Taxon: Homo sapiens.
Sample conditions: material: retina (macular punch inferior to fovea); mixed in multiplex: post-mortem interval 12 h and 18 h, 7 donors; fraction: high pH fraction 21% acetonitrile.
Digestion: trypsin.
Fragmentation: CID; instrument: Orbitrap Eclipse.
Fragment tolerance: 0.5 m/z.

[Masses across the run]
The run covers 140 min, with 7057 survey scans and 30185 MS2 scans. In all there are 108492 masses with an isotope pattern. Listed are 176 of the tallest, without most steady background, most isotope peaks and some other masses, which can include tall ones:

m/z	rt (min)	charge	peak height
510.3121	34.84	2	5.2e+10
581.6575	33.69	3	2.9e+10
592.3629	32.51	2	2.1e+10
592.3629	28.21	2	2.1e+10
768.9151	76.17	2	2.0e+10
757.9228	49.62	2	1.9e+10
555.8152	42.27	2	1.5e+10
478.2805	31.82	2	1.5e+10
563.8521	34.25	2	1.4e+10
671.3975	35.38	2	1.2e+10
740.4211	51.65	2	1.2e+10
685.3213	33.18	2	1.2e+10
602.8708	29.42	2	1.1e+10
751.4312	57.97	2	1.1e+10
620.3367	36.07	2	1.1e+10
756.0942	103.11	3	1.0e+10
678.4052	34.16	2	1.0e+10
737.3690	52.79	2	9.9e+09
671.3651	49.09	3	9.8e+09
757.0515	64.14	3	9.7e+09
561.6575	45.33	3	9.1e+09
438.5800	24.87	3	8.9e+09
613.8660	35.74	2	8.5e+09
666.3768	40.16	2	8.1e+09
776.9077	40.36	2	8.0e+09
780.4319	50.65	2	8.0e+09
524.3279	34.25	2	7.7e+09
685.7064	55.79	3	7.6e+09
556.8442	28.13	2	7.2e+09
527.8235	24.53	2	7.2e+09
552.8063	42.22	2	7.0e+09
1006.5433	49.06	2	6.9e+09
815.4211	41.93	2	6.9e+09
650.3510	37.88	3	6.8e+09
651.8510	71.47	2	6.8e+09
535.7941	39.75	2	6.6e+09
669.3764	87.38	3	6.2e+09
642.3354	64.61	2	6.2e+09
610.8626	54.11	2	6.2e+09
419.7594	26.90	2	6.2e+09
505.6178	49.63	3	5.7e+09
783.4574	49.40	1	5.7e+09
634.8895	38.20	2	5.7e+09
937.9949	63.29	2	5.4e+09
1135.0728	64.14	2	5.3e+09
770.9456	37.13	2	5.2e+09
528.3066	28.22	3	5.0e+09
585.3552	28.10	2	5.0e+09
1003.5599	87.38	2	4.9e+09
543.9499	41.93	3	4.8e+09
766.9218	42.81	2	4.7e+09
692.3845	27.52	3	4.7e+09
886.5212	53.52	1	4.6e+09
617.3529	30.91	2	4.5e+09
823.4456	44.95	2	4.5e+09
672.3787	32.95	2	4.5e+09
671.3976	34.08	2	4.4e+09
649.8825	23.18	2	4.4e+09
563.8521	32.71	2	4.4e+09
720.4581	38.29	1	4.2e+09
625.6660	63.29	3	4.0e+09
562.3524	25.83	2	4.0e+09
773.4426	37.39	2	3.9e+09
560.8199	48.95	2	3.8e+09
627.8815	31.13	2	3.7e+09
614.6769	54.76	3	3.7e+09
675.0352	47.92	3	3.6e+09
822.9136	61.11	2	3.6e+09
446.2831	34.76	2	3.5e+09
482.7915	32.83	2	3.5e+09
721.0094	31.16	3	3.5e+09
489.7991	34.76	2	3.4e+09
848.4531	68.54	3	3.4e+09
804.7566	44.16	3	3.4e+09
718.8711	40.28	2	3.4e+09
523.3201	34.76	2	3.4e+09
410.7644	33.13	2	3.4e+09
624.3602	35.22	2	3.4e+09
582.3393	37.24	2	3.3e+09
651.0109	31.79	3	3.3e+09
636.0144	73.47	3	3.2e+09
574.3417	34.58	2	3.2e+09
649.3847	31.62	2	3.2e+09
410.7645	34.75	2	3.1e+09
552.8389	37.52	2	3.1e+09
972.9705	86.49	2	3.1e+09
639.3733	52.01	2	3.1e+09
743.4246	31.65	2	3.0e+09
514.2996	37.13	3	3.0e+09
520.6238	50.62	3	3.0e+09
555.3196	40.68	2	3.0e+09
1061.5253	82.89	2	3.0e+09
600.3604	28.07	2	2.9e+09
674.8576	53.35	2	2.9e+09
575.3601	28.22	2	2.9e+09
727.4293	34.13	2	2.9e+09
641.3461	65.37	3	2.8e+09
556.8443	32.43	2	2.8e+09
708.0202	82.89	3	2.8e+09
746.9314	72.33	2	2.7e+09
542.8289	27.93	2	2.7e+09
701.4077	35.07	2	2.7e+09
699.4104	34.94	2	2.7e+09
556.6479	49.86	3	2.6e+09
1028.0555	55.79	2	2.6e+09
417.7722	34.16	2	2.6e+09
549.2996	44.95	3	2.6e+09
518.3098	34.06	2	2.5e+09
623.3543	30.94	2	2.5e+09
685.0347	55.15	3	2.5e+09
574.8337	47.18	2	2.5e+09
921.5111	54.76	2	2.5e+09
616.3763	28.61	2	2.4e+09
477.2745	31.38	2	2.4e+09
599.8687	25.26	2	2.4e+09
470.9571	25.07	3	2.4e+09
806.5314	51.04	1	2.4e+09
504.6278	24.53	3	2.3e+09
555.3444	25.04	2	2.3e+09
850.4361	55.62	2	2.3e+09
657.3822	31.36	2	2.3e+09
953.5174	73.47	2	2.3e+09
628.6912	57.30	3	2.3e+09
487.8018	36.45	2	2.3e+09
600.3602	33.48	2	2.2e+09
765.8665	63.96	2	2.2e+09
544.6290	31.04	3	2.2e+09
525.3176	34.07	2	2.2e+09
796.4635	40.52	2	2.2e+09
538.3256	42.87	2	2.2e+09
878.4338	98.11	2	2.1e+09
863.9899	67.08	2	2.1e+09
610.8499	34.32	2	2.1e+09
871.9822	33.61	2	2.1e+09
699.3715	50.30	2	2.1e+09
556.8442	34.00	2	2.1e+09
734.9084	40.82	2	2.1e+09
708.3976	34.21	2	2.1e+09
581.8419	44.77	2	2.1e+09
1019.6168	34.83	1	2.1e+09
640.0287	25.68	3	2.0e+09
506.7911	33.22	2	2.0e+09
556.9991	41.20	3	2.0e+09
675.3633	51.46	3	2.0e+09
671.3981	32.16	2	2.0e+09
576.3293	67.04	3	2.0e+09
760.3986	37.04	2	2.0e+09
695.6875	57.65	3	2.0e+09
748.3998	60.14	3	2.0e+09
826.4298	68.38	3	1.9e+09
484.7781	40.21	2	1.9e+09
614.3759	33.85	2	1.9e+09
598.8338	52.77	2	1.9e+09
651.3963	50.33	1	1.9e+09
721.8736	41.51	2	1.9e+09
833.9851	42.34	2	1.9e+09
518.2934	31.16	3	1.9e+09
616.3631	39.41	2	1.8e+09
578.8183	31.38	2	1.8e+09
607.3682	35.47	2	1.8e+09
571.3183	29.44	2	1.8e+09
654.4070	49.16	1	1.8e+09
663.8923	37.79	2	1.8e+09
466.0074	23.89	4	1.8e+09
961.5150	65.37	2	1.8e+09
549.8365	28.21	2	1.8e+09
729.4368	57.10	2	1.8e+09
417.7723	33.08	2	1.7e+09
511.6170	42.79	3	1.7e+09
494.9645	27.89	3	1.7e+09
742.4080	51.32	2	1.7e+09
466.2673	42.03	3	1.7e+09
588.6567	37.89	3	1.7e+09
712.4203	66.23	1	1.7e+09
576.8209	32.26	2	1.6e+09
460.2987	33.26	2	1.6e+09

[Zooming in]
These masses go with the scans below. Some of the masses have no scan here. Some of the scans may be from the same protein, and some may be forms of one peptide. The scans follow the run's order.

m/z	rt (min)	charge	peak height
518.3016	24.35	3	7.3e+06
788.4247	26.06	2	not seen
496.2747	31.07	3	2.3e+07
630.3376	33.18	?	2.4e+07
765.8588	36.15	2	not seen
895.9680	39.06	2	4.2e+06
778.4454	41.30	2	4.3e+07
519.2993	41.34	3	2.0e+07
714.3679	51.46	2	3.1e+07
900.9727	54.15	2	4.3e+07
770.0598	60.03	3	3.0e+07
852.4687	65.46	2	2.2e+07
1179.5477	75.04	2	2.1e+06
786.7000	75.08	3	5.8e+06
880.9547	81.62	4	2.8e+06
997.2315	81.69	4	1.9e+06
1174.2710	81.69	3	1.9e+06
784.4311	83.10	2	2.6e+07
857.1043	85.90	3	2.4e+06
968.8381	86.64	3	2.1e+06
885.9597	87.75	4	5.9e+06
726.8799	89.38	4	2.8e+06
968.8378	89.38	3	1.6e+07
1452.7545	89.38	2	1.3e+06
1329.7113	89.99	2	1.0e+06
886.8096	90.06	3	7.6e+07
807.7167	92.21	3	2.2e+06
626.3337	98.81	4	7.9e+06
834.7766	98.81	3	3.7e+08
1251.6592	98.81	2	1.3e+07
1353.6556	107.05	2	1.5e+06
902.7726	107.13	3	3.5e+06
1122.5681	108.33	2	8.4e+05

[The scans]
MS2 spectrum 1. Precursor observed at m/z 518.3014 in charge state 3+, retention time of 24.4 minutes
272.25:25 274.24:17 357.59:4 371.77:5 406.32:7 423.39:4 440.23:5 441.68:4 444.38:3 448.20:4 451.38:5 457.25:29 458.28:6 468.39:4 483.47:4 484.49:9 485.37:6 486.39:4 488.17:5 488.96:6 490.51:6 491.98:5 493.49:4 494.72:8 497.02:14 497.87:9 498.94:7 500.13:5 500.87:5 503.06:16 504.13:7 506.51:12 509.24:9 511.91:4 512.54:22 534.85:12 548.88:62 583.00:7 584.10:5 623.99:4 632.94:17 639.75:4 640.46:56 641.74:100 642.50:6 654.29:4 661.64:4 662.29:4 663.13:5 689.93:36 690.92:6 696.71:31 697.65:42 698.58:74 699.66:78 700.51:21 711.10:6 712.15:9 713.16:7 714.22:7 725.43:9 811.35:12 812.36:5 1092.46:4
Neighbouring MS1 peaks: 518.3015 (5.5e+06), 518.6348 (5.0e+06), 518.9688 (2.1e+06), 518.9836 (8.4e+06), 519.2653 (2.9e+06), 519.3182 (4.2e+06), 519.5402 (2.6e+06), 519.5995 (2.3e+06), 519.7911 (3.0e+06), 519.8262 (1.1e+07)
Peaks accounted for:
mz,ion
272.25,y2-NH3
406.32,y7++
440.23,y4-NH3
441.68,y8++
457.25,y4
458.28,y4 isotope
484.49,b6++
512.54,p-H2O+++
548.88,b7++
632.94,b9++
689.93,b10++
714.22,y6
725.43,b4-NH3
811.35,y7
812.36,y7 isotope
1092.46,y10
Matches:
1. [+304.2071]-RPLAPQEPANR [confident]

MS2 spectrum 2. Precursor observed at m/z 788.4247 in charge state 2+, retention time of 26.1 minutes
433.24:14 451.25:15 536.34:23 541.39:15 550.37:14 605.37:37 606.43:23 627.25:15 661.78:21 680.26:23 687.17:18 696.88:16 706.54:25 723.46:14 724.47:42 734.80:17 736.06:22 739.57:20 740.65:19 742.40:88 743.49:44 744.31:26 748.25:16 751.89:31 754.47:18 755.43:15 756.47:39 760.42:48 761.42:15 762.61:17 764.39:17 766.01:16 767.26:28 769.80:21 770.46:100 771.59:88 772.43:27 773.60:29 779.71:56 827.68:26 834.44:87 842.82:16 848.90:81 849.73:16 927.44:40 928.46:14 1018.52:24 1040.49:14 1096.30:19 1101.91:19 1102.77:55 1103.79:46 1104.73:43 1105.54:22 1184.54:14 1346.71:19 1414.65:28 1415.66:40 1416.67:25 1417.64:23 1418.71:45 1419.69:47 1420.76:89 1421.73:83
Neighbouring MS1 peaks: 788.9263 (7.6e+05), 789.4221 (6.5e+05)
Peaks accounted for:
mz,ion
536.34,b3
627.25,y6-H2O
706.54,b5
742.40,y7
743.49,y7 isotope
779.71,p-H2O++
834.44,b6
927.44,y9
928.46,y9 isotope
1018.52,b8
1040.49,y10
1184.54,y12
Matches:
1. [+304.2071]-SGSLGQPSPSAQR [confident]

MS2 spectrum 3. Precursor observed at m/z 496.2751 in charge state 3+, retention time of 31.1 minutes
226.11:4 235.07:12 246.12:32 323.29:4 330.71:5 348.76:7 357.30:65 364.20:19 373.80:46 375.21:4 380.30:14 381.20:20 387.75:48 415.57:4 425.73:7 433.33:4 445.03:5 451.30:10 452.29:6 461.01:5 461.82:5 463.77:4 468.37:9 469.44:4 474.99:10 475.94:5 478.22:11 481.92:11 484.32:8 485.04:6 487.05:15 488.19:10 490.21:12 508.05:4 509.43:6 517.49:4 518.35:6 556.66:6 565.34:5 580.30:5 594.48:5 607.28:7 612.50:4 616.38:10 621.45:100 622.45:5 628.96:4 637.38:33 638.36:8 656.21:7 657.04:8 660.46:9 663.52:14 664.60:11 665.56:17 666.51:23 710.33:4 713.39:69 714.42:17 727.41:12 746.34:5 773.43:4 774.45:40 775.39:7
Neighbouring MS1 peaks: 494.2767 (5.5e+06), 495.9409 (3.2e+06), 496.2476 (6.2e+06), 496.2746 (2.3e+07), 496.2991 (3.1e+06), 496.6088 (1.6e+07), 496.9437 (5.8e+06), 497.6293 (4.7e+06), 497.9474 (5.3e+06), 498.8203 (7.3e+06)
Peaks accounted for:
mz,ion
246.12,y2
357.30,y6++
375.21,y3
387.75,b4++
425.73,y7++
433.33,b1
580.30,b2
616.38,y5
621.45,b8++
637.38,b3
638.36,b3 isotope
657.04,b9++
713.39,y6
714.42,y6 isotope
774.45,b4
775.39,b4 isotope
Matches:
1. [+304.2071]-QFGHPQIEAR [confident]

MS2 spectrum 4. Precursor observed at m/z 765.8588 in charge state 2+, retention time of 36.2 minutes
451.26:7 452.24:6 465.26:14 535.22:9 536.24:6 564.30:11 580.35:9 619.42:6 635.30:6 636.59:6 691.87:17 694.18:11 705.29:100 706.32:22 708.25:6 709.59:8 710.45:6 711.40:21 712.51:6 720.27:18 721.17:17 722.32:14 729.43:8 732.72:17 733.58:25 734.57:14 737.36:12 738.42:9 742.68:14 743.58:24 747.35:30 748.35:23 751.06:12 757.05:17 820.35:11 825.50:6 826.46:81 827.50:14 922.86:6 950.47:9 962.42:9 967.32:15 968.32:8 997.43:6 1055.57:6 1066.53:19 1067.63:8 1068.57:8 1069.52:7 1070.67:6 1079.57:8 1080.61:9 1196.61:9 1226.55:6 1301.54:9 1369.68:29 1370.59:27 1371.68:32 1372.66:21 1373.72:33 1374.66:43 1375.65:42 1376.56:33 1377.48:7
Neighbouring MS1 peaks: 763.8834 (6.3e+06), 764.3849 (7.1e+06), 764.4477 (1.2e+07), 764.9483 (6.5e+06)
Peaks accounted for:
mz,ion
465.26,b1
564.30,b2
705.29,y7
706.32,y7 isotope
711.40,b3
712.51,b3 isotope
757.05,p-H2O++
820.35,y8
826.46,b4
827.50,b4 isotope
967.32,y9
968.32,y9 isotope
997.43,b6
1066.53,y10
1067.63,y10 isotope
1068.57,b7
1196.61,b9
Matches:
1. [+304.2071]-C[+57.0215]VFN[+0.9840]GNAGAC[+57.0215]R [confident]

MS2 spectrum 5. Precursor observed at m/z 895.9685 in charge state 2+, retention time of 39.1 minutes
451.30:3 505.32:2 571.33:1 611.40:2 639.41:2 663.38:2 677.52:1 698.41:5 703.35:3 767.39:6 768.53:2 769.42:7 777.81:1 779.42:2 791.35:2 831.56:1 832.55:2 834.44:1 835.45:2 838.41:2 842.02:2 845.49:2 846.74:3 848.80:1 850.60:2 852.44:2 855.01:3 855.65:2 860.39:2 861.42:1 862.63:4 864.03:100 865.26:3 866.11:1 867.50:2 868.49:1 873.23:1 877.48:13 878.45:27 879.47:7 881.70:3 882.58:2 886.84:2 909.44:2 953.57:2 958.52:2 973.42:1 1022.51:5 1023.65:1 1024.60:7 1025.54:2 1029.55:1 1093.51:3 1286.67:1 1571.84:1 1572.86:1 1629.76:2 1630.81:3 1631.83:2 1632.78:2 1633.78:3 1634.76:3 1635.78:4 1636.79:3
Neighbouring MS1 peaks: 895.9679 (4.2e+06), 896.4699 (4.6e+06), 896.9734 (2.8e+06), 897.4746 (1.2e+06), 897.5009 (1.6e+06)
Peaks accounted for:
mz,ion
451.30,y1
611.40,y2
698.41,y3
767.39,b4
768.53,b4 isotope
769.42,y4
838.41,b5
909.44,b6
953.57,y6
1022.51,b7
1023.65,b7 isotope
1024.60,y7
1025.54,y7 isotope
1093.51,b8
Matches:
1. [+304.2071]-AEM[+15.9949]DAAIASC[+57.0215]K[+304.2071] [confident]

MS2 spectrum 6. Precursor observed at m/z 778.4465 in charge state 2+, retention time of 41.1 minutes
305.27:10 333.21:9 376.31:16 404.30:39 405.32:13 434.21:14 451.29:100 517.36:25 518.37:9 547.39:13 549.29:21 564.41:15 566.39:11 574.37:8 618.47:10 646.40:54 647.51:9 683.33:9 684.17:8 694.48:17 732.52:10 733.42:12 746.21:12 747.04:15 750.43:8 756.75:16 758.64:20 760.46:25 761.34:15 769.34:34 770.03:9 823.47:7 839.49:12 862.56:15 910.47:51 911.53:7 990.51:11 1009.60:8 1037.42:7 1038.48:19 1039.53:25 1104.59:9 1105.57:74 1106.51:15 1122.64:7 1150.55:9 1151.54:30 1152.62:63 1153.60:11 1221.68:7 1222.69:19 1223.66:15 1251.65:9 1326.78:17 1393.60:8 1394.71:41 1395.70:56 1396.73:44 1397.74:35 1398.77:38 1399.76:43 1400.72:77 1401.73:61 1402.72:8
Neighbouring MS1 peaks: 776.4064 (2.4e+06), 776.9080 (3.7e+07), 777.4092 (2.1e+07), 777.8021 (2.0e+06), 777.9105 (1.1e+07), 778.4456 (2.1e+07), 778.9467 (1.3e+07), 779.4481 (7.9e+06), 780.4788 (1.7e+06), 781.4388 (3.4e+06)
Peaks accounted for:
mz,ion
376.31,a1
404.30,b1
405.32,b1 isotope
434.21,y1-NH3
451.29,y1
517.36,b2
518.37,b2 isotope
549.29,y2-NH3
566.39,y2
618.47,a3
646.40,b3
647.51,b3 isotope
694.48,y3
733.42,b4
769.34,p-H2O++
823.47,y4
862.56,b5
910.47,y5
911.53,y5 isotope
990.51,b6
1039.53,y6
1105.57,b7
1106.51,b7 isotope
1152.62,y7
1153.60,y7 isotope
Matches:
1. [+304.2071]-VLESEQDK[+304.2071] [confident]

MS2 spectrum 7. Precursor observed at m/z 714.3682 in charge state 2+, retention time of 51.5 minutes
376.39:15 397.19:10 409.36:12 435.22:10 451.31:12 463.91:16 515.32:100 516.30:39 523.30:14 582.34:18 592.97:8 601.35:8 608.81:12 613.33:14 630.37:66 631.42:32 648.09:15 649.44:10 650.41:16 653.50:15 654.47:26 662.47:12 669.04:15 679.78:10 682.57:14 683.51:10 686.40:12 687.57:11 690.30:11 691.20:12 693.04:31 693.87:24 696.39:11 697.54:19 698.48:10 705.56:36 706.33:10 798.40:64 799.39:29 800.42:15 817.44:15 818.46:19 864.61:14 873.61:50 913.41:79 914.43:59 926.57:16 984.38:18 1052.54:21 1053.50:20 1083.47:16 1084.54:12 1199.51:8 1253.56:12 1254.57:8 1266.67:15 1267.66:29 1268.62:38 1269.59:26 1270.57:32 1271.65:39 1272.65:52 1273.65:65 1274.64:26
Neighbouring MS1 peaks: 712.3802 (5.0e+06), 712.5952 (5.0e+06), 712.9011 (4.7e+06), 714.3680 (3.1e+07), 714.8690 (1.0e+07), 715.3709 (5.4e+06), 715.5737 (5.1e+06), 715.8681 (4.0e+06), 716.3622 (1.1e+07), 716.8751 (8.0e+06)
Peaks accounted for:
mz,ion
376.39,b1
515.32,y5
516.30,y5 isotope
523.30,b2
613.33,y6-NH3
630.37,y6
631.42,y6 isotope
705.56,p-H2O++
798.40,b4
799.39,b4 isotope
913.41,b5
984.38,b6
1052.54,y9
1083.47,b7
1084.54,b7 isotope
1253.56,b9
1254.57,b9 isotope
Matches:
1. [+304.2071]-AFC[+57.0215]DDAVGLR [confident]

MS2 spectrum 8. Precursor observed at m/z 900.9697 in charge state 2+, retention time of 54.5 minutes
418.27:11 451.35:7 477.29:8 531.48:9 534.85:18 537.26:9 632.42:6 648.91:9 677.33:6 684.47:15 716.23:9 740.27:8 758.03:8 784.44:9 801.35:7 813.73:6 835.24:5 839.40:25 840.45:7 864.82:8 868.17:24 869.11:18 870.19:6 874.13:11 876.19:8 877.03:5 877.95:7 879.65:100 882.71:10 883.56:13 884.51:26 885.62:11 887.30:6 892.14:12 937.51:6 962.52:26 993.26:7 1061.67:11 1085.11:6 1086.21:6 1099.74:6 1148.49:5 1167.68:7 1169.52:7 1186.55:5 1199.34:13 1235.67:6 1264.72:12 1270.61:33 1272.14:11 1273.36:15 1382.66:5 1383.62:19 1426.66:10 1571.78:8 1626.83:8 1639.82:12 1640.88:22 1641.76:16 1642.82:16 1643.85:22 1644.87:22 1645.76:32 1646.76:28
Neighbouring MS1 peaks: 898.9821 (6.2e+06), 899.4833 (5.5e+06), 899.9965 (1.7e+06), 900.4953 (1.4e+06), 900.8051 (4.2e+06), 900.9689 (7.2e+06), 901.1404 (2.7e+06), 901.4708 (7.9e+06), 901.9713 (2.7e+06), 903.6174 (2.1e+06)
Peaks accounted for:
mz,ion
418.27,b1
531.48,b2
632.42,b3
740.27,y6
839.40,y7
840.45,y7 isotope
892.14,p-H2O++
937.51,y8-NH3
962.52,b6
1061.67,b7
1169.52,y10
1270.61,y11
1383.62,y12
1426.66,b10
1626.83,b12
Matches:
1. [+304.2071]-LLTSQDVSYDEAR [confident]

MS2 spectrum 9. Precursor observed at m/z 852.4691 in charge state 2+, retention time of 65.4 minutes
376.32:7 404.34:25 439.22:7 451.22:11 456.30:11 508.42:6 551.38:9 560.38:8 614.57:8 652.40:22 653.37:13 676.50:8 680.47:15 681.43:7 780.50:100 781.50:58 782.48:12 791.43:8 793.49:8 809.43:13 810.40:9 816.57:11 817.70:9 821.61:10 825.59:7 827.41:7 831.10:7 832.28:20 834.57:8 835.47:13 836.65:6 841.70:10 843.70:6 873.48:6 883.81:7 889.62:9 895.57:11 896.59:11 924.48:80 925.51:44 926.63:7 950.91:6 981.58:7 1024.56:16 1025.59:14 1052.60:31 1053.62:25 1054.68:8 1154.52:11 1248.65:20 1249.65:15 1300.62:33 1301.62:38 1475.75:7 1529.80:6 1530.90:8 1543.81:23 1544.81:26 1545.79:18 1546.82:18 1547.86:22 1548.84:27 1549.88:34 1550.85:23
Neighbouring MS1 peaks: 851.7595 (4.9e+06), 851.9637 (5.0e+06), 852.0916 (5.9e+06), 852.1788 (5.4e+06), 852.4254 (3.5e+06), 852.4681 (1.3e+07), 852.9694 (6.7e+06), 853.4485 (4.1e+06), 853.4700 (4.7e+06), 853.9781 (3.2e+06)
Peaks accounted for:
mz,ion
376.32,a1
404.34,b1
456.30,y4
551.38,b2
652.40,y6 or a3
680.47,b3
681.43,b3 isotope
780.50,y8
781.50,y8 isotope
791.43,b4-H2O
809.43,b4
810.40,b4 isotope
843.70,p-H2O++
895.57,y9
924.48,b5
925.51,b5 isotope
981.58,b6
1024.56,y10
1052.60,b7
1053.62,b7 isotope
1248.65,b9
1249.65,b9 isotope
1300.62,y12
1529.80,b12
Matches:
1. [+304.2071]-VFEEDGAPVPALR [confident]

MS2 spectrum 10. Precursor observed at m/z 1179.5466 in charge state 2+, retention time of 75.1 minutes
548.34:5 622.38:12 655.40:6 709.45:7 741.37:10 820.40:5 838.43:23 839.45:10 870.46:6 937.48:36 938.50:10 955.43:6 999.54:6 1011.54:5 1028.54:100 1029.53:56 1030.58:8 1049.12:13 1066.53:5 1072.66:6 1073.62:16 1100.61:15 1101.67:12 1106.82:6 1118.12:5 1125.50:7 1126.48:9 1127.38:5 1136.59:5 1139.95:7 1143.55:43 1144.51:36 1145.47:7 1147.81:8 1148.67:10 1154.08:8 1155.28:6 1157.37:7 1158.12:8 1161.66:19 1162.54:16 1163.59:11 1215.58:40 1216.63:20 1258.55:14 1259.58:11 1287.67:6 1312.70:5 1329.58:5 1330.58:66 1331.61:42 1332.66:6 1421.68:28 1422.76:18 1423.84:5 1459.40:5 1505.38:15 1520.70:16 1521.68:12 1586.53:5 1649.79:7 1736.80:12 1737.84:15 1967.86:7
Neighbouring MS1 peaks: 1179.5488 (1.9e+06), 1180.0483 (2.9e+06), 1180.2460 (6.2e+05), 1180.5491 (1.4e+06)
Peaks accounted for:
mz,ion
622.38,b3
655.40,y4
709.45,b4
820.40,b5-H2O
838.43,b5
839.45,b5 isotope
870.46,y6
937.48,b6
938.50,b6 isotope
1011.54,y8-NH3
1028.54,y8
1029.53,y8 isotope
1072.66,a7
1100.61,b7
1101.67,b7 isotope
1125.50,y9-H2O
1126.48,y9-NH3
1127.38,y9-NH3 isotope
1143.55,y9
1144.51,y9 isotope
1215.58,b8
1216.63,b8 isotope
1258.55,y10
1259.58,y10 isotope
1312.70,b9-H2O
1330.58,b9
1331.61,b9 isotope
1421.68,y11
1422.76,y11 isotope
1520.70,y12
1521.68,y12 isotope
1649.79,y13
1736.80,y14
1737.84,y14 isotope
Matches:
1. [+304.2071]-STESEVYDDGTNTFFWR [confident]

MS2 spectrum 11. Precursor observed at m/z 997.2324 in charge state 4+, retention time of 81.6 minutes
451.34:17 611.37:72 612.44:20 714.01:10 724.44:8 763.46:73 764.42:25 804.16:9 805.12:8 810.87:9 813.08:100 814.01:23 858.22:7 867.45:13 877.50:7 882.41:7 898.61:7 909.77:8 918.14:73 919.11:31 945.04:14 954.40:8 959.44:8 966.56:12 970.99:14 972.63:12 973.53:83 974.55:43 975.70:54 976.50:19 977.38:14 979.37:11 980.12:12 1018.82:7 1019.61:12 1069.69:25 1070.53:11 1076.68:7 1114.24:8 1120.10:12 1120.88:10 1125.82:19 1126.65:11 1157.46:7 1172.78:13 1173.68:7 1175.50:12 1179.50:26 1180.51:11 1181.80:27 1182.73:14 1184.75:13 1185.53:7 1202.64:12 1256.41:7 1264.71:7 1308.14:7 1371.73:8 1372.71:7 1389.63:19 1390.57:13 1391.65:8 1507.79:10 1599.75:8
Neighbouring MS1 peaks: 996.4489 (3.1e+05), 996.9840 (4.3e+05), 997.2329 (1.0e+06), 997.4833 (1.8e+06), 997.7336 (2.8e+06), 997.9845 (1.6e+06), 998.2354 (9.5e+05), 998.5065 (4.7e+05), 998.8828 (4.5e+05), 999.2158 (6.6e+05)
Peaks accounted for:
mz,ion
451.34,y1
611.37,y2
612.44,y2 isotope
714.01,y9++
724.44,y3
763.46,b4
764.42,b4 isotope
813.08,y11++
918.14,y13++
954.40,y5
973.53,b6
974.55,b6 isotope
975.70,b15++
1069.69,y16++
1076.68,b17++
1172.78,b19-H2O++
1181.80,b19++
1184.75,y18++
1264.71,y19++
1308.14,y20++
1371.73,b10
1372.71,b10 isotope
Matches:
1. [+304.2071]-EDTIPIPSLTSC[+57.0215]TETSDPLPTNENDDDIC[+57.0215]K[+304.2071] [confident]

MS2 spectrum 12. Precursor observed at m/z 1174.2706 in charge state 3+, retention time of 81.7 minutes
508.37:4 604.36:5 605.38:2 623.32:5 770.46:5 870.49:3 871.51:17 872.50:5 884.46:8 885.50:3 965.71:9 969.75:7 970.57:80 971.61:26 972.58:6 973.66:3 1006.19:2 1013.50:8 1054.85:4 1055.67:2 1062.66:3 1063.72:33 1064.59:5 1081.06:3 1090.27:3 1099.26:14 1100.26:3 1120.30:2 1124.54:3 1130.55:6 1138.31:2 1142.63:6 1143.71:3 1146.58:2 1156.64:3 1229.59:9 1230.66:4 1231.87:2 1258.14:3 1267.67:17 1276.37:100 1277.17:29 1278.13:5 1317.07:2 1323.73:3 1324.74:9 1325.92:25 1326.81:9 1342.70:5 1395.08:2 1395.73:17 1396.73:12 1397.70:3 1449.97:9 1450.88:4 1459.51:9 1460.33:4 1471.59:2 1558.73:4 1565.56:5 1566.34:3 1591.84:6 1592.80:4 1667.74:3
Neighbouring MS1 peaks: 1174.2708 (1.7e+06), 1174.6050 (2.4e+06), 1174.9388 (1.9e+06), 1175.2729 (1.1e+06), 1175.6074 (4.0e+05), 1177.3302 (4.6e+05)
Peaks accounted for:
mz,ion
508.37,y2
604.36,b3
623.32,y3
770.46,y4
871.51,b6
872.50,b6 isotope
884.46,y5
885.50,y5 isotope
965.71,y15++
970.57,b7
971.61,b7 isotope
1013.50,y6
1063.72,y17++
1081.06,b19-H2O++
1099.26,y18++
1124.54,y7-H2O
1142.63,y7
1143.71,y7 isotope
1146.58,b20++
1229.59,y8
1230.66,y8 isotope
1276.37,y21++
1324.74,b10
1325.92,y22++
1342.70,y9
1395.73,b11
1396.73,b11 isotope
1449.97,b25++
1459.51,y25++
1558.73,y11
1591.84,b13
1592.80,b13 isotope
Matches:
1. [+304.2071]-SPDPGIVPQEAPVGNSLSELSEENFDGK[+304.2071] [confident]

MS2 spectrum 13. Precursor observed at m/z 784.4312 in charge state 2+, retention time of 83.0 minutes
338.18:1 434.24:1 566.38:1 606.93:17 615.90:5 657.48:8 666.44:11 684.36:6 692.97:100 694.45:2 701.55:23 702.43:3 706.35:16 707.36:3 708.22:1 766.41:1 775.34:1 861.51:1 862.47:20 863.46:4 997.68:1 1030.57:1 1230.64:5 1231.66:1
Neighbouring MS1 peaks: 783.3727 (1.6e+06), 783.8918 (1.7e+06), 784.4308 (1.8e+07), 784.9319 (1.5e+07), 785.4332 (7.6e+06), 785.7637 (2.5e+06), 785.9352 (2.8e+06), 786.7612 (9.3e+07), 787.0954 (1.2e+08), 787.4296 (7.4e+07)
Peaks accounted for:
mz,ion
338.18,y3
706.35,y7
707.36,y7 isotope
862.47,b5
863.46,b5 isotope
1030.57,b7
1230.64,b9
1231.66,b9 isotope
Matches:
1. [+304.2071]-SEVEIPATVTAF [fairly confident]

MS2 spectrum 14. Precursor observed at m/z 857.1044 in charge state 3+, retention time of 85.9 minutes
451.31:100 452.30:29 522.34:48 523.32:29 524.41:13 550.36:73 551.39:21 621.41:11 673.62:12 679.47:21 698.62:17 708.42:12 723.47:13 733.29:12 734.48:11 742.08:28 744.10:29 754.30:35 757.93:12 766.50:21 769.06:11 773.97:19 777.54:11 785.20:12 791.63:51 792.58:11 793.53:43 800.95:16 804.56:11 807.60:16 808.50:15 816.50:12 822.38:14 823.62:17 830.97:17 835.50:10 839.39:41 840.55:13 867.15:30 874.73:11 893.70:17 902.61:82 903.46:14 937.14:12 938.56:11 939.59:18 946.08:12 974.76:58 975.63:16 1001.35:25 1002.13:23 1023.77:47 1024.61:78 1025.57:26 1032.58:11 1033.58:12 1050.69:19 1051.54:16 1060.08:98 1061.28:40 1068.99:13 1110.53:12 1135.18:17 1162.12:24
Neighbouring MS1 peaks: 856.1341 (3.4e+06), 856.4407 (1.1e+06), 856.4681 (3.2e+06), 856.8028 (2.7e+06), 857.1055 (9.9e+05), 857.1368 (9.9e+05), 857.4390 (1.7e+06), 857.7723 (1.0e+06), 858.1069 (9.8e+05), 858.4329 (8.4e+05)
Peaks accounted for:
mz,ion
451.31,y1
452.30,y1 isotope
550.36,y2
551.39,y2 isotope
679.47,y3
708.42,b11++
744.10,b12++
754.30,b4
766.50,y4
793.53,b13++
807.60,y13++
867.15,b14++
902.61,b15++
946.08,b16++
1060.08,b18++
1110.53,b8-H2O
Matches:
1. [+304.2071]-ANC[+47.9847]IDSTASAEAVFASEVK[+304.2071] [doubtful]

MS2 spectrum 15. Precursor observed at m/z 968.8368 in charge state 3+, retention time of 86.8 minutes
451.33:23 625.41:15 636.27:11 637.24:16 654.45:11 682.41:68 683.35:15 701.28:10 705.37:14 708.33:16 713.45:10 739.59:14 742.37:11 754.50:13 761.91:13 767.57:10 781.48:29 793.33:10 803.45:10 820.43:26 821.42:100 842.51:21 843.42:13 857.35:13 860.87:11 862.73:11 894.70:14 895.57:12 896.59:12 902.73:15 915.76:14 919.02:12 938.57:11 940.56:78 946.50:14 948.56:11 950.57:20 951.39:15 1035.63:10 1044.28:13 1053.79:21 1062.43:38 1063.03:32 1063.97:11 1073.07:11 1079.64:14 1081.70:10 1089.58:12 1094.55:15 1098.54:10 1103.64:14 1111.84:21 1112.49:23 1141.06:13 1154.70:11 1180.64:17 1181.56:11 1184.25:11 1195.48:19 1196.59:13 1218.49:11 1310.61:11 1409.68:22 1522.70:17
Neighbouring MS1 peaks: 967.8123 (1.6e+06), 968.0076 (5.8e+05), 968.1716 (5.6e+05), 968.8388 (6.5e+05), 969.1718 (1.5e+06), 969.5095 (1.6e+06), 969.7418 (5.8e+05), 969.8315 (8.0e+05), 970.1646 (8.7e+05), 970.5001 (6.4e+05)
Peaks accounted for:
mz,ion
451.33,y1
625.41,y3
654.45,b3
682.41,y4
683.35,y4 isotope
761.91,b11++
767.57,b4
781.48,y5
894.70,y6
940.56,y16++
1062.43,b17++
1141.06,b19++
1180.64,y9
1181.56,y9 isotope
1184.25,b20++
1310.61,b9
1409.68,b10
1522.70,b11
Matches:
1. [+304.2071]-YGELEEGIDVLDSDGNLVGSSK[+304.2071] [confident]

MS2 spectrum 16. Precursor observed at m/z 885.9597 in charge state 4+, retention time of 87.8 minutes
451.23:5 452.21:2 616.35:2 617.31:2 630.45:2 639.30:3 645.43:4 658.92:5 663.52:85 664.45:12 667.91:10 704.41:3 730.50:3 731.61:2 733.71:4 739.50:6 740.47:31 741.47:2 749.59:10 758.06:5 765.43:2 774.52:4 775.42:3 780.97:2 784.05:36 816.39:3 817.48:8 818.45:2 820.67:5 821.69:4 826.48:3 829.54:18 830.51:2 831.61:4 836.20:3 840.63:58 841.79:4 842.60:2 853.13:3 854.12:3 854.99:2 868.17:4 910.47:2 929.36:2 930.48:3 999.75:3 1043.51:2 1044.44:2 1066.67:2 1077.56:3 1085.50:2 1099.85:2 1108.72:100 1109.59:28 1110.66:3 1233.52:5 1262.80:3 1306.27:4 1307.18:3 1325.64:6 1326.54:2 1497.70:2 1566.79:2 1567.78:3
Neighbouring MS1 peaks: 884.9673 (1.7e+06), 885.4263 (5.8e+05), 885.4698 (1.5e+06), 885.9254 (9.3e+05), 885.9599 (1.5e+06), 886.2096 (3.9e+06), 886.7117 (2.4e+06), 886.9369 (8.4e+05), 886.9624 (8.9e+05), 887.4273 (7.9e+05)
Peaks accounted for:
mz,ion
663.52,y13++
704.41,b4
784.05,y15++
816.39,y8
817.48,b5
818.45,b5 isotope
853.13,y16++
929.36,y9
930.48,b6
1108.72,b17++
1262.80,y23++
1306.27,y24++
1325.64,y13
1326.54,y13 isotope
1567.78,y15
Matches:
1. [+304.2071]-QAEAILSNQEYTLAHLEPPDSLEAAEAGIR [fairly confident]

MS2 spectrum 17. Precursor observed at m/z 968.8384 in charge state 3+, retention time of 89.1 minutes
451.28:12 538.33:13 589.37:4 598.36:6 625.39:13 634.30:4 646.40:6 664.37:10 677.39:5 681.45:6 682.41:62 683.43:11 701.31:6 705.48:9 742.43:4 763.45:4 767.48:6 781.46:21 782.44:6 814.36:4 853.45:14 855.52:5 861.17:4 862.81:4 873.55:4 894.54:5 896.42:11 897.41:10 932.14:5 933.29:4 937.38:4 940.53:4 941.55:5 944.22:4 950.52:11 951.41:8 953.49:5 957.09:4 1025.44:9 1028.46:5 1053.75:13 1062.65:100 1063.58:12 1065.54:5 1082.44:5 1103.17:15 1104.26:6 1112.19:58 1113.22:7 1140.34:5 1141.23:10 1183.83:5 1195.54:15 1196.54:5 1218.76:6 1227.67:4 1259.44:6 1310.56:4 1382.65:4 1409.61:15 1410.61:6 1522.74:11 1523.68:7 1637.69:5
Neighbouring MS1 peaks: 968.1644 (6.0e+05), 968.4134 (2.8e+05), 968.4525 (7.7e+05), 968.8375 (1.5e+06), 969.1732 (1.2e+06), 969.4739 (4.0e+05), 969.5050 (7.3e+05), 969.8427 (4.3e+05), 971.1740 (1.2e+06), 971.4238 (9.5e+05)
Same precursor as scan 15, but 2 min later. Recurring here: that scan's b10, b11, b17++, y1, y3, y4, y5 and y6.
Peaks accounted for:
mz,ion
451.28,y1
538.33,y2
625.39,y3
634.30,y10++
664.37,y4-H2O
682.41,y4
683.43,y4 isotope
705.48,b10++
763.45,y5-H2O
767.48,b4
781.46,y5
782.44,y5 isotope
855.52,y14++
862.81,b13++
894.54,y6
896.42,b5
1025.44,b6
1053.75,b17-H2O++
1062.65,b17++
1065.54,y8
1082.44,b7
1103.17,b18-H2O++
1112.19,b18++
1195.54,b8
1196.54,b8 isotope
1227.67,b21++
1310.56,b9
1382.65,y11
1409.61,b10
1410.61,b10 isotope
1522.74,b11
1523.68,b11 isotope
1637.69,b12
Matches:
1. [+304.2071]-YGELEEGIDVLDSDGNLVGSSK[+304.2071] [confident]

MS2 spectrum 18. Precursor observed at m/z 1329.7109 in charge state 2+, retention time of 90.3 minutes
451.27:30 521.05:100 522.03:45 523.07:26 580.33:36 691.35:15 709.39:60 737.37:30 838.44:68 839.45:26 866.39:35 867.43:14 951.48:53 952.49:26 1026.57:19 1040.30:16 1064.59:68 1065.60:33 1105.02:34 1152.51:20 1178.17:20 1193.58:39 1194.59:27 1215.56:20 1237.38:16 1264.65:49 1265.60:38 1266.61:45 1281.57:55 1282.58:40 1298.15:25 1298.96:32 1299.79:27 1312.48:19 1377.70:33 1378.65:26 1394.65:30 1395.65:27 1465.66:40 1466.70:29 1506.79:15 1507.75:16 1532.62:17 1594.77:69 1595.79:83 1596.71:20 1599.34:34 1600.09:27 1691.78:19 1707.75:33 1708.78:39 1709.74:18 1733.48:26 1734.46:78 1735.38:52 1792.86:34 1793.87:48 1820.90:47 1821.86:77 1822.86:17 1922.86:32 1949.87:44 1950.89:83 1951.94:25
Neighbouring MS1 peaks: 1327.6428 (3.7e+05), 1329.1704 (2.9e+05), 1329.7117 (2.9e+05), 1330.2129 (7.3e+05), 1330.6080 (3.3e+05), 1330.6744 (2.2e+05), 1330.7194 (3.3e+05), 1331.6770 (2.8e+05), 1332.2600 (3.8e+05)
Peaks accounted for:
mz,ion
451.27,y1
580.33,y2 or a2
691.35,y3-H2O
709.39,y3 or a3
737.37,b3
838.44,y4
839.45,y4 isotope
866.39,b4
867.43,b4 isotope
951.48,y5
952.49,y5 isotope
1064.59,y6
1065.60,y6 isotope
1152.51,b7
1193.58,y7
1194.59,y7 isotope
1264.65,y8
1265.60,y8 isotope
1281.57,b8
1282.58,b8 isotope
1377.70,y9
1378.65,y9 isotope
1394.65,b9
1395.65,b9 isotope
1465.66,b10
1466.70,b10 isotope
1506.79,y10
1507.75,y10 isotope
1594.77,b11
1595.79,b11 isotope
1691.78,y12
1707.75,b12
1708.78,b12 isotope
1792.86,y13
1820.90,b13
1949.87,b14
Matches:
1. [+304.2071]-RFEETGQELAELLEEEK[+304.2071] [confident]

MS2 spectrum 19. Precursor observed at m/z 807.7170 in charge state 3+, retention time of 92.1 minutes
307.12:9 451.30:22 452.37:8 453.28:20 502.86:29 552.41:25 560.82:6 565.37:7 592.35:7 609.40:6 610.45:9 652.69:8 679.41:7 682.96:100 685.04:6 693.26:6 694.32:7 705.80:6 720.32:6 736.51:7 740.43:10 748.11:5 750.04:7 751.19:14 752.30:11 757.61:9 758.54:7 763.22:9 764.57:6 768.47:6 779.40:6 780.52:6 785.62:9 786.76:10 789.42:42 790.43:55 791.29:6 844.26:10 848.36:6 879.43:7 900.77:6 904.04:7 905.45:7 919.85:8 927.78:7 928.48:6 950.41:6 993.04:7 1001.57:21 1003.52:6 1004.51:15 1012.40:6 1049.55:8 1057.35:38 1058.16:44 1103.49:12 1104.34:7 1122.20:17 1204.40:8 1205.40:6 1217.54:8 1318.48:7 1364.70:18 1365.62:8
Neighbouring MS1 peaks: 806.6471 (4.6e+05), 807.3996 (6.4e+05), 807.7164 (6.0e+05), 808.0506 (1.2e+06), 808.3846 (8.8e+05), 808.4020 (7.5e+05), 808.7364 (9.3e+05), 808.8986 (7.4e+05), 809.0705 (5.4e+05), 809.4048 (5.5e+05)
Peaks accounted for:
mz,ion
307.12,y2
453.28,b6++
502.86,b7++
552.41,b8++
592.35,b3
609.40,b9++
682.96,b10++
720.32,b4
848.36,b5
905.45,b6
1001.57,b15++
1004.51,b7
1057.35,y8
1058.16,b16++
1103.49,b8
1104.34,b8 isotope
1122.20,b17++
1204.40,y9
1205.40,y9 isotope
1217.54,b9
1318.48,y10
1364.70,b10
1365.62,b10 isotope
Matches:
1. [+304.2071]-DTAQQGVVNFPYDDFIQC[+57.0215] [confident]

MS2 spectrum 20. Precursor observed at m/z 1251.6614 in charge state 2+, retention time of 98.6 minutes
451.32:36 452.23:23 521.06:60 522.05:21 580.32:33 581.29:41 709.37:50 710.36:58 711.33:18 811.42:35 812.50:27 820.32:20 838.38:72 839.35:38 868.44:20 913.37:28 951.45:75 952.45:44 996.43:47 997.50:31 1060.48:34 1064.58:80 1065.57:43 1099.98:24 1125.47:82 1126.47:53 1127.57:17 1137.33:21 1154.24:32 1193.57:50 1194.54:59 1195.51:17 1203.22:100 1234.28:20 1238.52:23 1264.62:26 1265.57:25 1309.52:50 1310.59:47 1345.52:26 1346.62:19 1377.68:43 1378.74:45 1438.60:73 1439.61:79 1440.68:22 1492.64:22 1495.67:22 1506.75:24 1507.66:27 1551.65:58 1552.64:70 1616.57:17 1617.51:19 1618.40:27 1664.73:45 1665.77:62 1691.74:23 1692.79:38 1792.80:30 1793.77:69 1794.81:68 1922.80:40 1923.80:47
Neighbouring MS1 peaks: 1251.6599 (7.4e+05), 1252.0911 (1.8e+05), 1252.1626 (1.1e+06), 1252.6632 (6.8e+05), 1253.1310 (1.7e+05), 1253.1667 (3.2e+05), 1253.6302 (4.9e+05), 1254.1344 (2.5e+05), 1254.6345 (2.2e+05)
Against scan 18, the neutral mass is about 156.10 Da lighter. The peaks in common include that scan's y5, y6, y7, y8, y9, y10, y12 and y13. Moved by the same mass: that scan's b3 to 581.29 (b2 here), b4 to 710.36 (b3 here), b7 to 996.43 (b6 here), b8 to 1125.47 (b7 here), b9 to 1238.52 (b8 here).
Peaks accounted for:
mz,ion
451.32,y1
452.23,b1
580.32,y2
581.29,b2
709.37,y3
710.36,b3
711.33,b3 isotope
811.42,b4
820.32,y4-H2O
838.38,y4
839.35,y4 isotope
868.44,b5
951.45,y5
952.45,y5 isotope
996.43,b6
997.50,b6 isotope
1064.58,y6
1065.57,y6 isotope
1125.47,b7
1126.47,b7 isotope
1193.57,y7
1238.52,b8
1264.62,y8
1265.57,y8 isotope
1309.52,b9
1310.59,b9 isotope
1377.68,y9
1378.74,y9 isotope
1438.60,b10
1439.61,b10 isotope
1506.75,y10
1507.66,y10 isotope
1551.65,b11
1552.64,b11 isotope
1664.73,b12
1691.74,y12
1792.80,y13
1793.77,b13
1794.81,b13 isotope
1922.80,b14
1923.80,b14 isotope
Matches:
1. [+304.2071]-FEETGQELAELLEEEK[+304.2071] [confident]

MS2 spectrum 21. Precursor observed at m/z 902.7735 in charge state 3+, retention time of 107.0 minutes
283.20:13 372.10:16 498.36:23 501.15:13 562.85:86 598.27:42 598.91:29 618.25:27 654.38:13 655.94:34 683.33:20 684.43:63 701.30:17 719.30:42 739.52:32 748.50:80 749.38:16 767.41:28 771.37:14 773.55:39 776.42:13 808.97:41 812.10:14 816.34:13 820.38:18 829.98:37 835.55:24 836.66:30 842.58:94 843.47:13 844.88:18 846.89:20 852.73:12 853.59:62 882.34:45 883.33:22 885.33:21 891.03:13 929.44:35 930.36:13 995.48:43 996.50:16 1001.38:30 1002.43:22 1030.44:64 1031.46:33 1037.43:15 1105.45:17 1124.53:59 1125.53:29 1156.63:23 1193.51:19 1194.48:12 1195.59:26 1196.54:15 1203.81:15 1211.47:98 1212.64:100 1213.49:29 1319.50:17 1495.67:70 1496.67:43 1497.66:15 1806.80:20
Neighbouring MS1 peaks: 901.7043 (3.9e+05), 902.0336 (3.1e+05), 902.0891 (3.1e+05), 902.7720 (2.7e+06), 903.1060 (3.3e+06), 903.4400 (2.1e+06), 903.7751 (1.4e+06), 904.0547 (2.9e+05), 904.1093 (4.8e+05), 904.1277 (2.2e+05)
Peaks accounted for:
mz,ion
283.20,y2
498.36,b6++
562.85,b7++
598.27,b8++
654.38,b3
655.94,b9++
684.43,b10++
739.52,b11-H2O++
748.50,b11++
767.41,b4
844.88,b13-H2O++ or b13-NH3++
853.59,b13++
882.34,b5
883.33,b5 isotope
995.48,b6
996.50,b6 isotope
1001.38,y8
1002.43,y8 isotope
1124.53,b7
1125.53,b7 isotope
1193.51,y10-H2O
1194.48,y10-H2O isotope
1195.59,b8
1196.54,b8 isotope
1203.81,b19-H2O++
1211.47,y10
1212.64,b19++
1495.67,b11
1496.67,b11 isotope
1806.80,b14 or y16-H2O
Matches:
1. [+304.2071]-DFSLDLEADGQPLTPDEYLTY [confident]

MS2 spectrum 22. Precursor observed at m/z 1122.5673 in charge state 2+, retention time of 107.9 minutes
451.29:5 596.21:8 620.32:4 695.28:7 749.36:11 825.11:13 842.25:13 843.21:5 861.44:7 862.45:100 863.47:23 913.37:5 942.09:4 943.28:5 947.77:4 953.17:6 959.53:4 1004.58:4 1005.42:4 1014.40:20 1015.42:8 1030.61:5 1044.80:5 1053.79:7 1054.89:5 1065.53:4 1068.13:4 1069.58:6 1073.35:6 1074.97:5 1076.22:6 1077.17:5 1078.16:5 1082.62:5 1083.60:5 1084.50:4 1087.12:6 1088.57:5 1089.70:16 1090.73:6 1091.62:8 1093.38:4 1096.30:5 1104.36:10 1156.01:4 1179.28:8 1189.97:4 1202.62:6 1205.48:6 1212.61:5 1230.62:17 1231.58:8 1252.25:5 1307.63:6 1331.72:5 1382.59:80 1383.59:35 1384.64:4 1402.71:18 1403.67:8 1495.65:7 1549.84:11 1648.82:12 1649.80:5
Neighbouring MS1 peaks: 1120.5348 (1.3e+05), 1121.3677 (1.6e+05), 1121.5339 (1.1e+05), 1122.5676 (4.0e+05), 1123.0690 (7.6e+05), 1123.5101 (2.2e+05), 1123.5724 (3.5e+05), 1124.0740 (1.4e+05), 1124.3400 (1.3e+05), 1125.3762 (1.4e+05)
Compared with scan 13, the neutral mass is about 676.27 Da heavier. Shared peaks include that scan's b5, b7 and b9. Shifted by that mass: that scan's y3 to 1014.40 (y9 here), y7 to 1382.59 (y13 here).
Peaks accounted for:
mz,ion
596.21,y5
620.32,b3
695.28,y6
749.36,b4
842.25,y7
843.21,y7 isotope
862.45,b5
863.47,b5 isotope
913.37,y8
959.53,b6
1014.40,y9
1015.42,y9 isotope
1030.61,b7
1202.62,a9
1212.61,b9-H2O
1230.62,b9
1231.58,b9 isotope
1331.72,b10
1382.59,y13
1383.59,y13 isotope
1402.71,b11
1403.67,b11 isotope
1495.65,y14
1549.84,b12
1648.82,b13
1649.80,b13 isotope
Matches:
1. [+304.2071]-SEVEIPATVTAFVFEEDG [confident]

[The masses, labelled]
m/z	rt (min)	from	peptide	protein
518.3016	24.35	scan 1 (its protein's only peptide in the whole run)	[+304.2071]-RPLAPQEPANR	CC2D1B (rests on one peptide)
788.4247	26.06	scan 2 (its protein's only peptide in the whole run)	[+304.2071]-SGSLGQPSPSAQR	TNS1 (rests on one peptide)
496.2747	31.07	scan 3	[+304.2071]-QFGHPQIEAR	SPTB
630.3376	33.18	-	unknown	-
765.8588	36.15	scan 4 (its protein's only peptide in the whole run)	[+304.2071]-C[+57.0215]VFN[+0.9840]GNAGAC[+57.0215]R	SYNGR3 (rests on one peptide)
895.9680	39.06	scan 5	[+304.2071]-AEM[+15.9949]DAAIASC[+57.0215]K[+304.2071]	ALDH6A1
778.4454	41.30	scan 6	[+304.2071]-VLESEQDK[+304.2071]	EIF4G3
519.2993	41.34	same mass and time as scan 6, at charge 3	[+304.2071]-VLESEQDK[+304.2071]	EIF4G3
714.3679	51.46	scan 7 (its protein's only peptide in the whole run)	[+304.2071]-AFC[+57.0215]DDAVGLR	RAP1GAP2 (rests on one peptide)
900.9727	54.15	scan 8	[+304.2071]-LLTSQDVSYDEAR	SPTB
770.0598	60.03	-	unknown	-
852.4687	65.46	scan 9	[+304.2071]-VFEEDGAPVPALR	ADD2
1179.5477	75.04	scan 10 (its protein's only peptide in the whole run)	[+304.2071]-STESEVYDDGTNTFFWR	PTDSS2 (rests on one peptide)
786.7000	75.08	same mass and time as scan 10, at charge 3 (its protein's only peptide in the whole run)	[+304.2071]-STESEVYDDGTNTFFWR	PTDSS2 (rests on one peptide)
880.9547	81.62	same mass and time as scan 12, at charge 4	[+304.2071]-SPDPGIVPQEAPVGNSLSELSEENFDGK[+304.2071]	SEC16A
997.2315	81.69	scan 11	[+304.2071]-EDTIPIPSLTSC[+57.0215]TETSDPLPTNENDDDIC[+57.0215]K[+304.2071]	EIF4G3
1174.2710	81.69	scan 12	[+304.2071]-SPDPGIVPQEAPVGNSLSELSEENFDGK[+304.2071]	SEC16A
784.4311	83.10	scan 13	[+304.2071]-SEVEIPATVTAF	ADD2
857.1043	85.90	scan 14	[+304.2071]-ANC[+47.9847]IDSTASAEAVFASEVK[+304.2071] (only a guess)	FBL, if the peptide is right
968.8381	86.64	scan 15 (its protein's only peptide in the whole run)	[+304.2071]-YGELEEGIDVLDSDGNLVGSSK[+304.2071]	SFXN5 (rests on one peptide)
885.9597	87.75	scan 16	[+304.2071]-QAEAILSNQEYTLAHLEPPDSLEAAEAGIR	SPTB
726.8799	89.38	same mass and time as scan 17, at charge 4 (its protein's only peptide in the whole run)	[+304.2071]-YGELEEGIDVLDSDGNLVGSSK[+304.2071]	SFXN5 (rests on one peptide)
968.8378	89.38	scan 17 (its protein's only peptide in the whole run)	[+304.2071]-YGELEEGIDVLDSDGNLVGSSK[+304.2071]	SFXN5 (rests on one peptide)
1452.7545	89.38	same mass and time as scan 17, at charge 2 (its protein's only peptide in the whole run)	[+304.2071]-YGELEEGIDVLDSDGNLVGSSK[+304.2071]	SFXN5 (rests on one peptide)
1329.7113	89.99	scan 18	[+304.2071]-RFEETGQELAELLEEEK[+304.2071]	ARL3
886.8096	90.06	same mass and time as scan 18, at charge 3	[+304.2071]-RFEETGQELAELLEEEK[+304.2071]	ARL3
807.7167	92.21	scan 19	[+304.2071]-DTAQQGVVNFPYDDFIQC[+57.0215]	SRI
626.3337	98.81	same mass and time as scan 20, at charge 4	[+304.2071]-FEETGQELAELLEEEK[+304.2071]	ARL3
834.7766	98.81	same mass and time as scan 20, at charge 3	[+304.2071]-FEETGQELAELLEEEK[+304.2071]	ARL3
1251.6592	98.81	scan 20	[+304.2071]-FEETGQELAELLEEEK[+304.2071]	ARL3
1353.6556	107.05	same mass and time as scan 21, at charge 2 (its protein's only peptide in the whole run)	[+304.2071]-DFSLDLEADGQPLTPDEYLTY	GBP1 (rests on one peptide)
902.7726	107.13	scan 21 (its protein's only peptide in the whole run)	[+304.2071]-DFSLDLEADGQPLTPDEYLTY	GBP1 (rests on one peptide)
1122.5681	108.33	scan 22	[+304.2071]-SEVEIPATVTAFVFEEDG	ADD2

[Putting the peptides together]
- Scans 3, 8 and 16: 3 peptides of Spectrin beta chain, erythrocytic (SPTB, P11277). These scans cover residues 708-717, 1179-1208 and 1294-1306 of its 2137 residues.
- Scans 6 and 11: 2 peptides of Eukaryotic translation initiation factor 4 gamma 3 (EIF4G3, O43432). These scans cover residues 308-337 and 540-547 of its 1585 residues.
- Scans 9, 13 and 22: 3 peptides of Beta-adducin (ADD2, P35612). These scans cover residues 396-420 of its 726 residues.
- Scans 18 and 20: 2 peptides of ADP-ribosylation factor-like protein 3 (ARL3, P36405). These scans cover residues 99-115 of its 182 residues.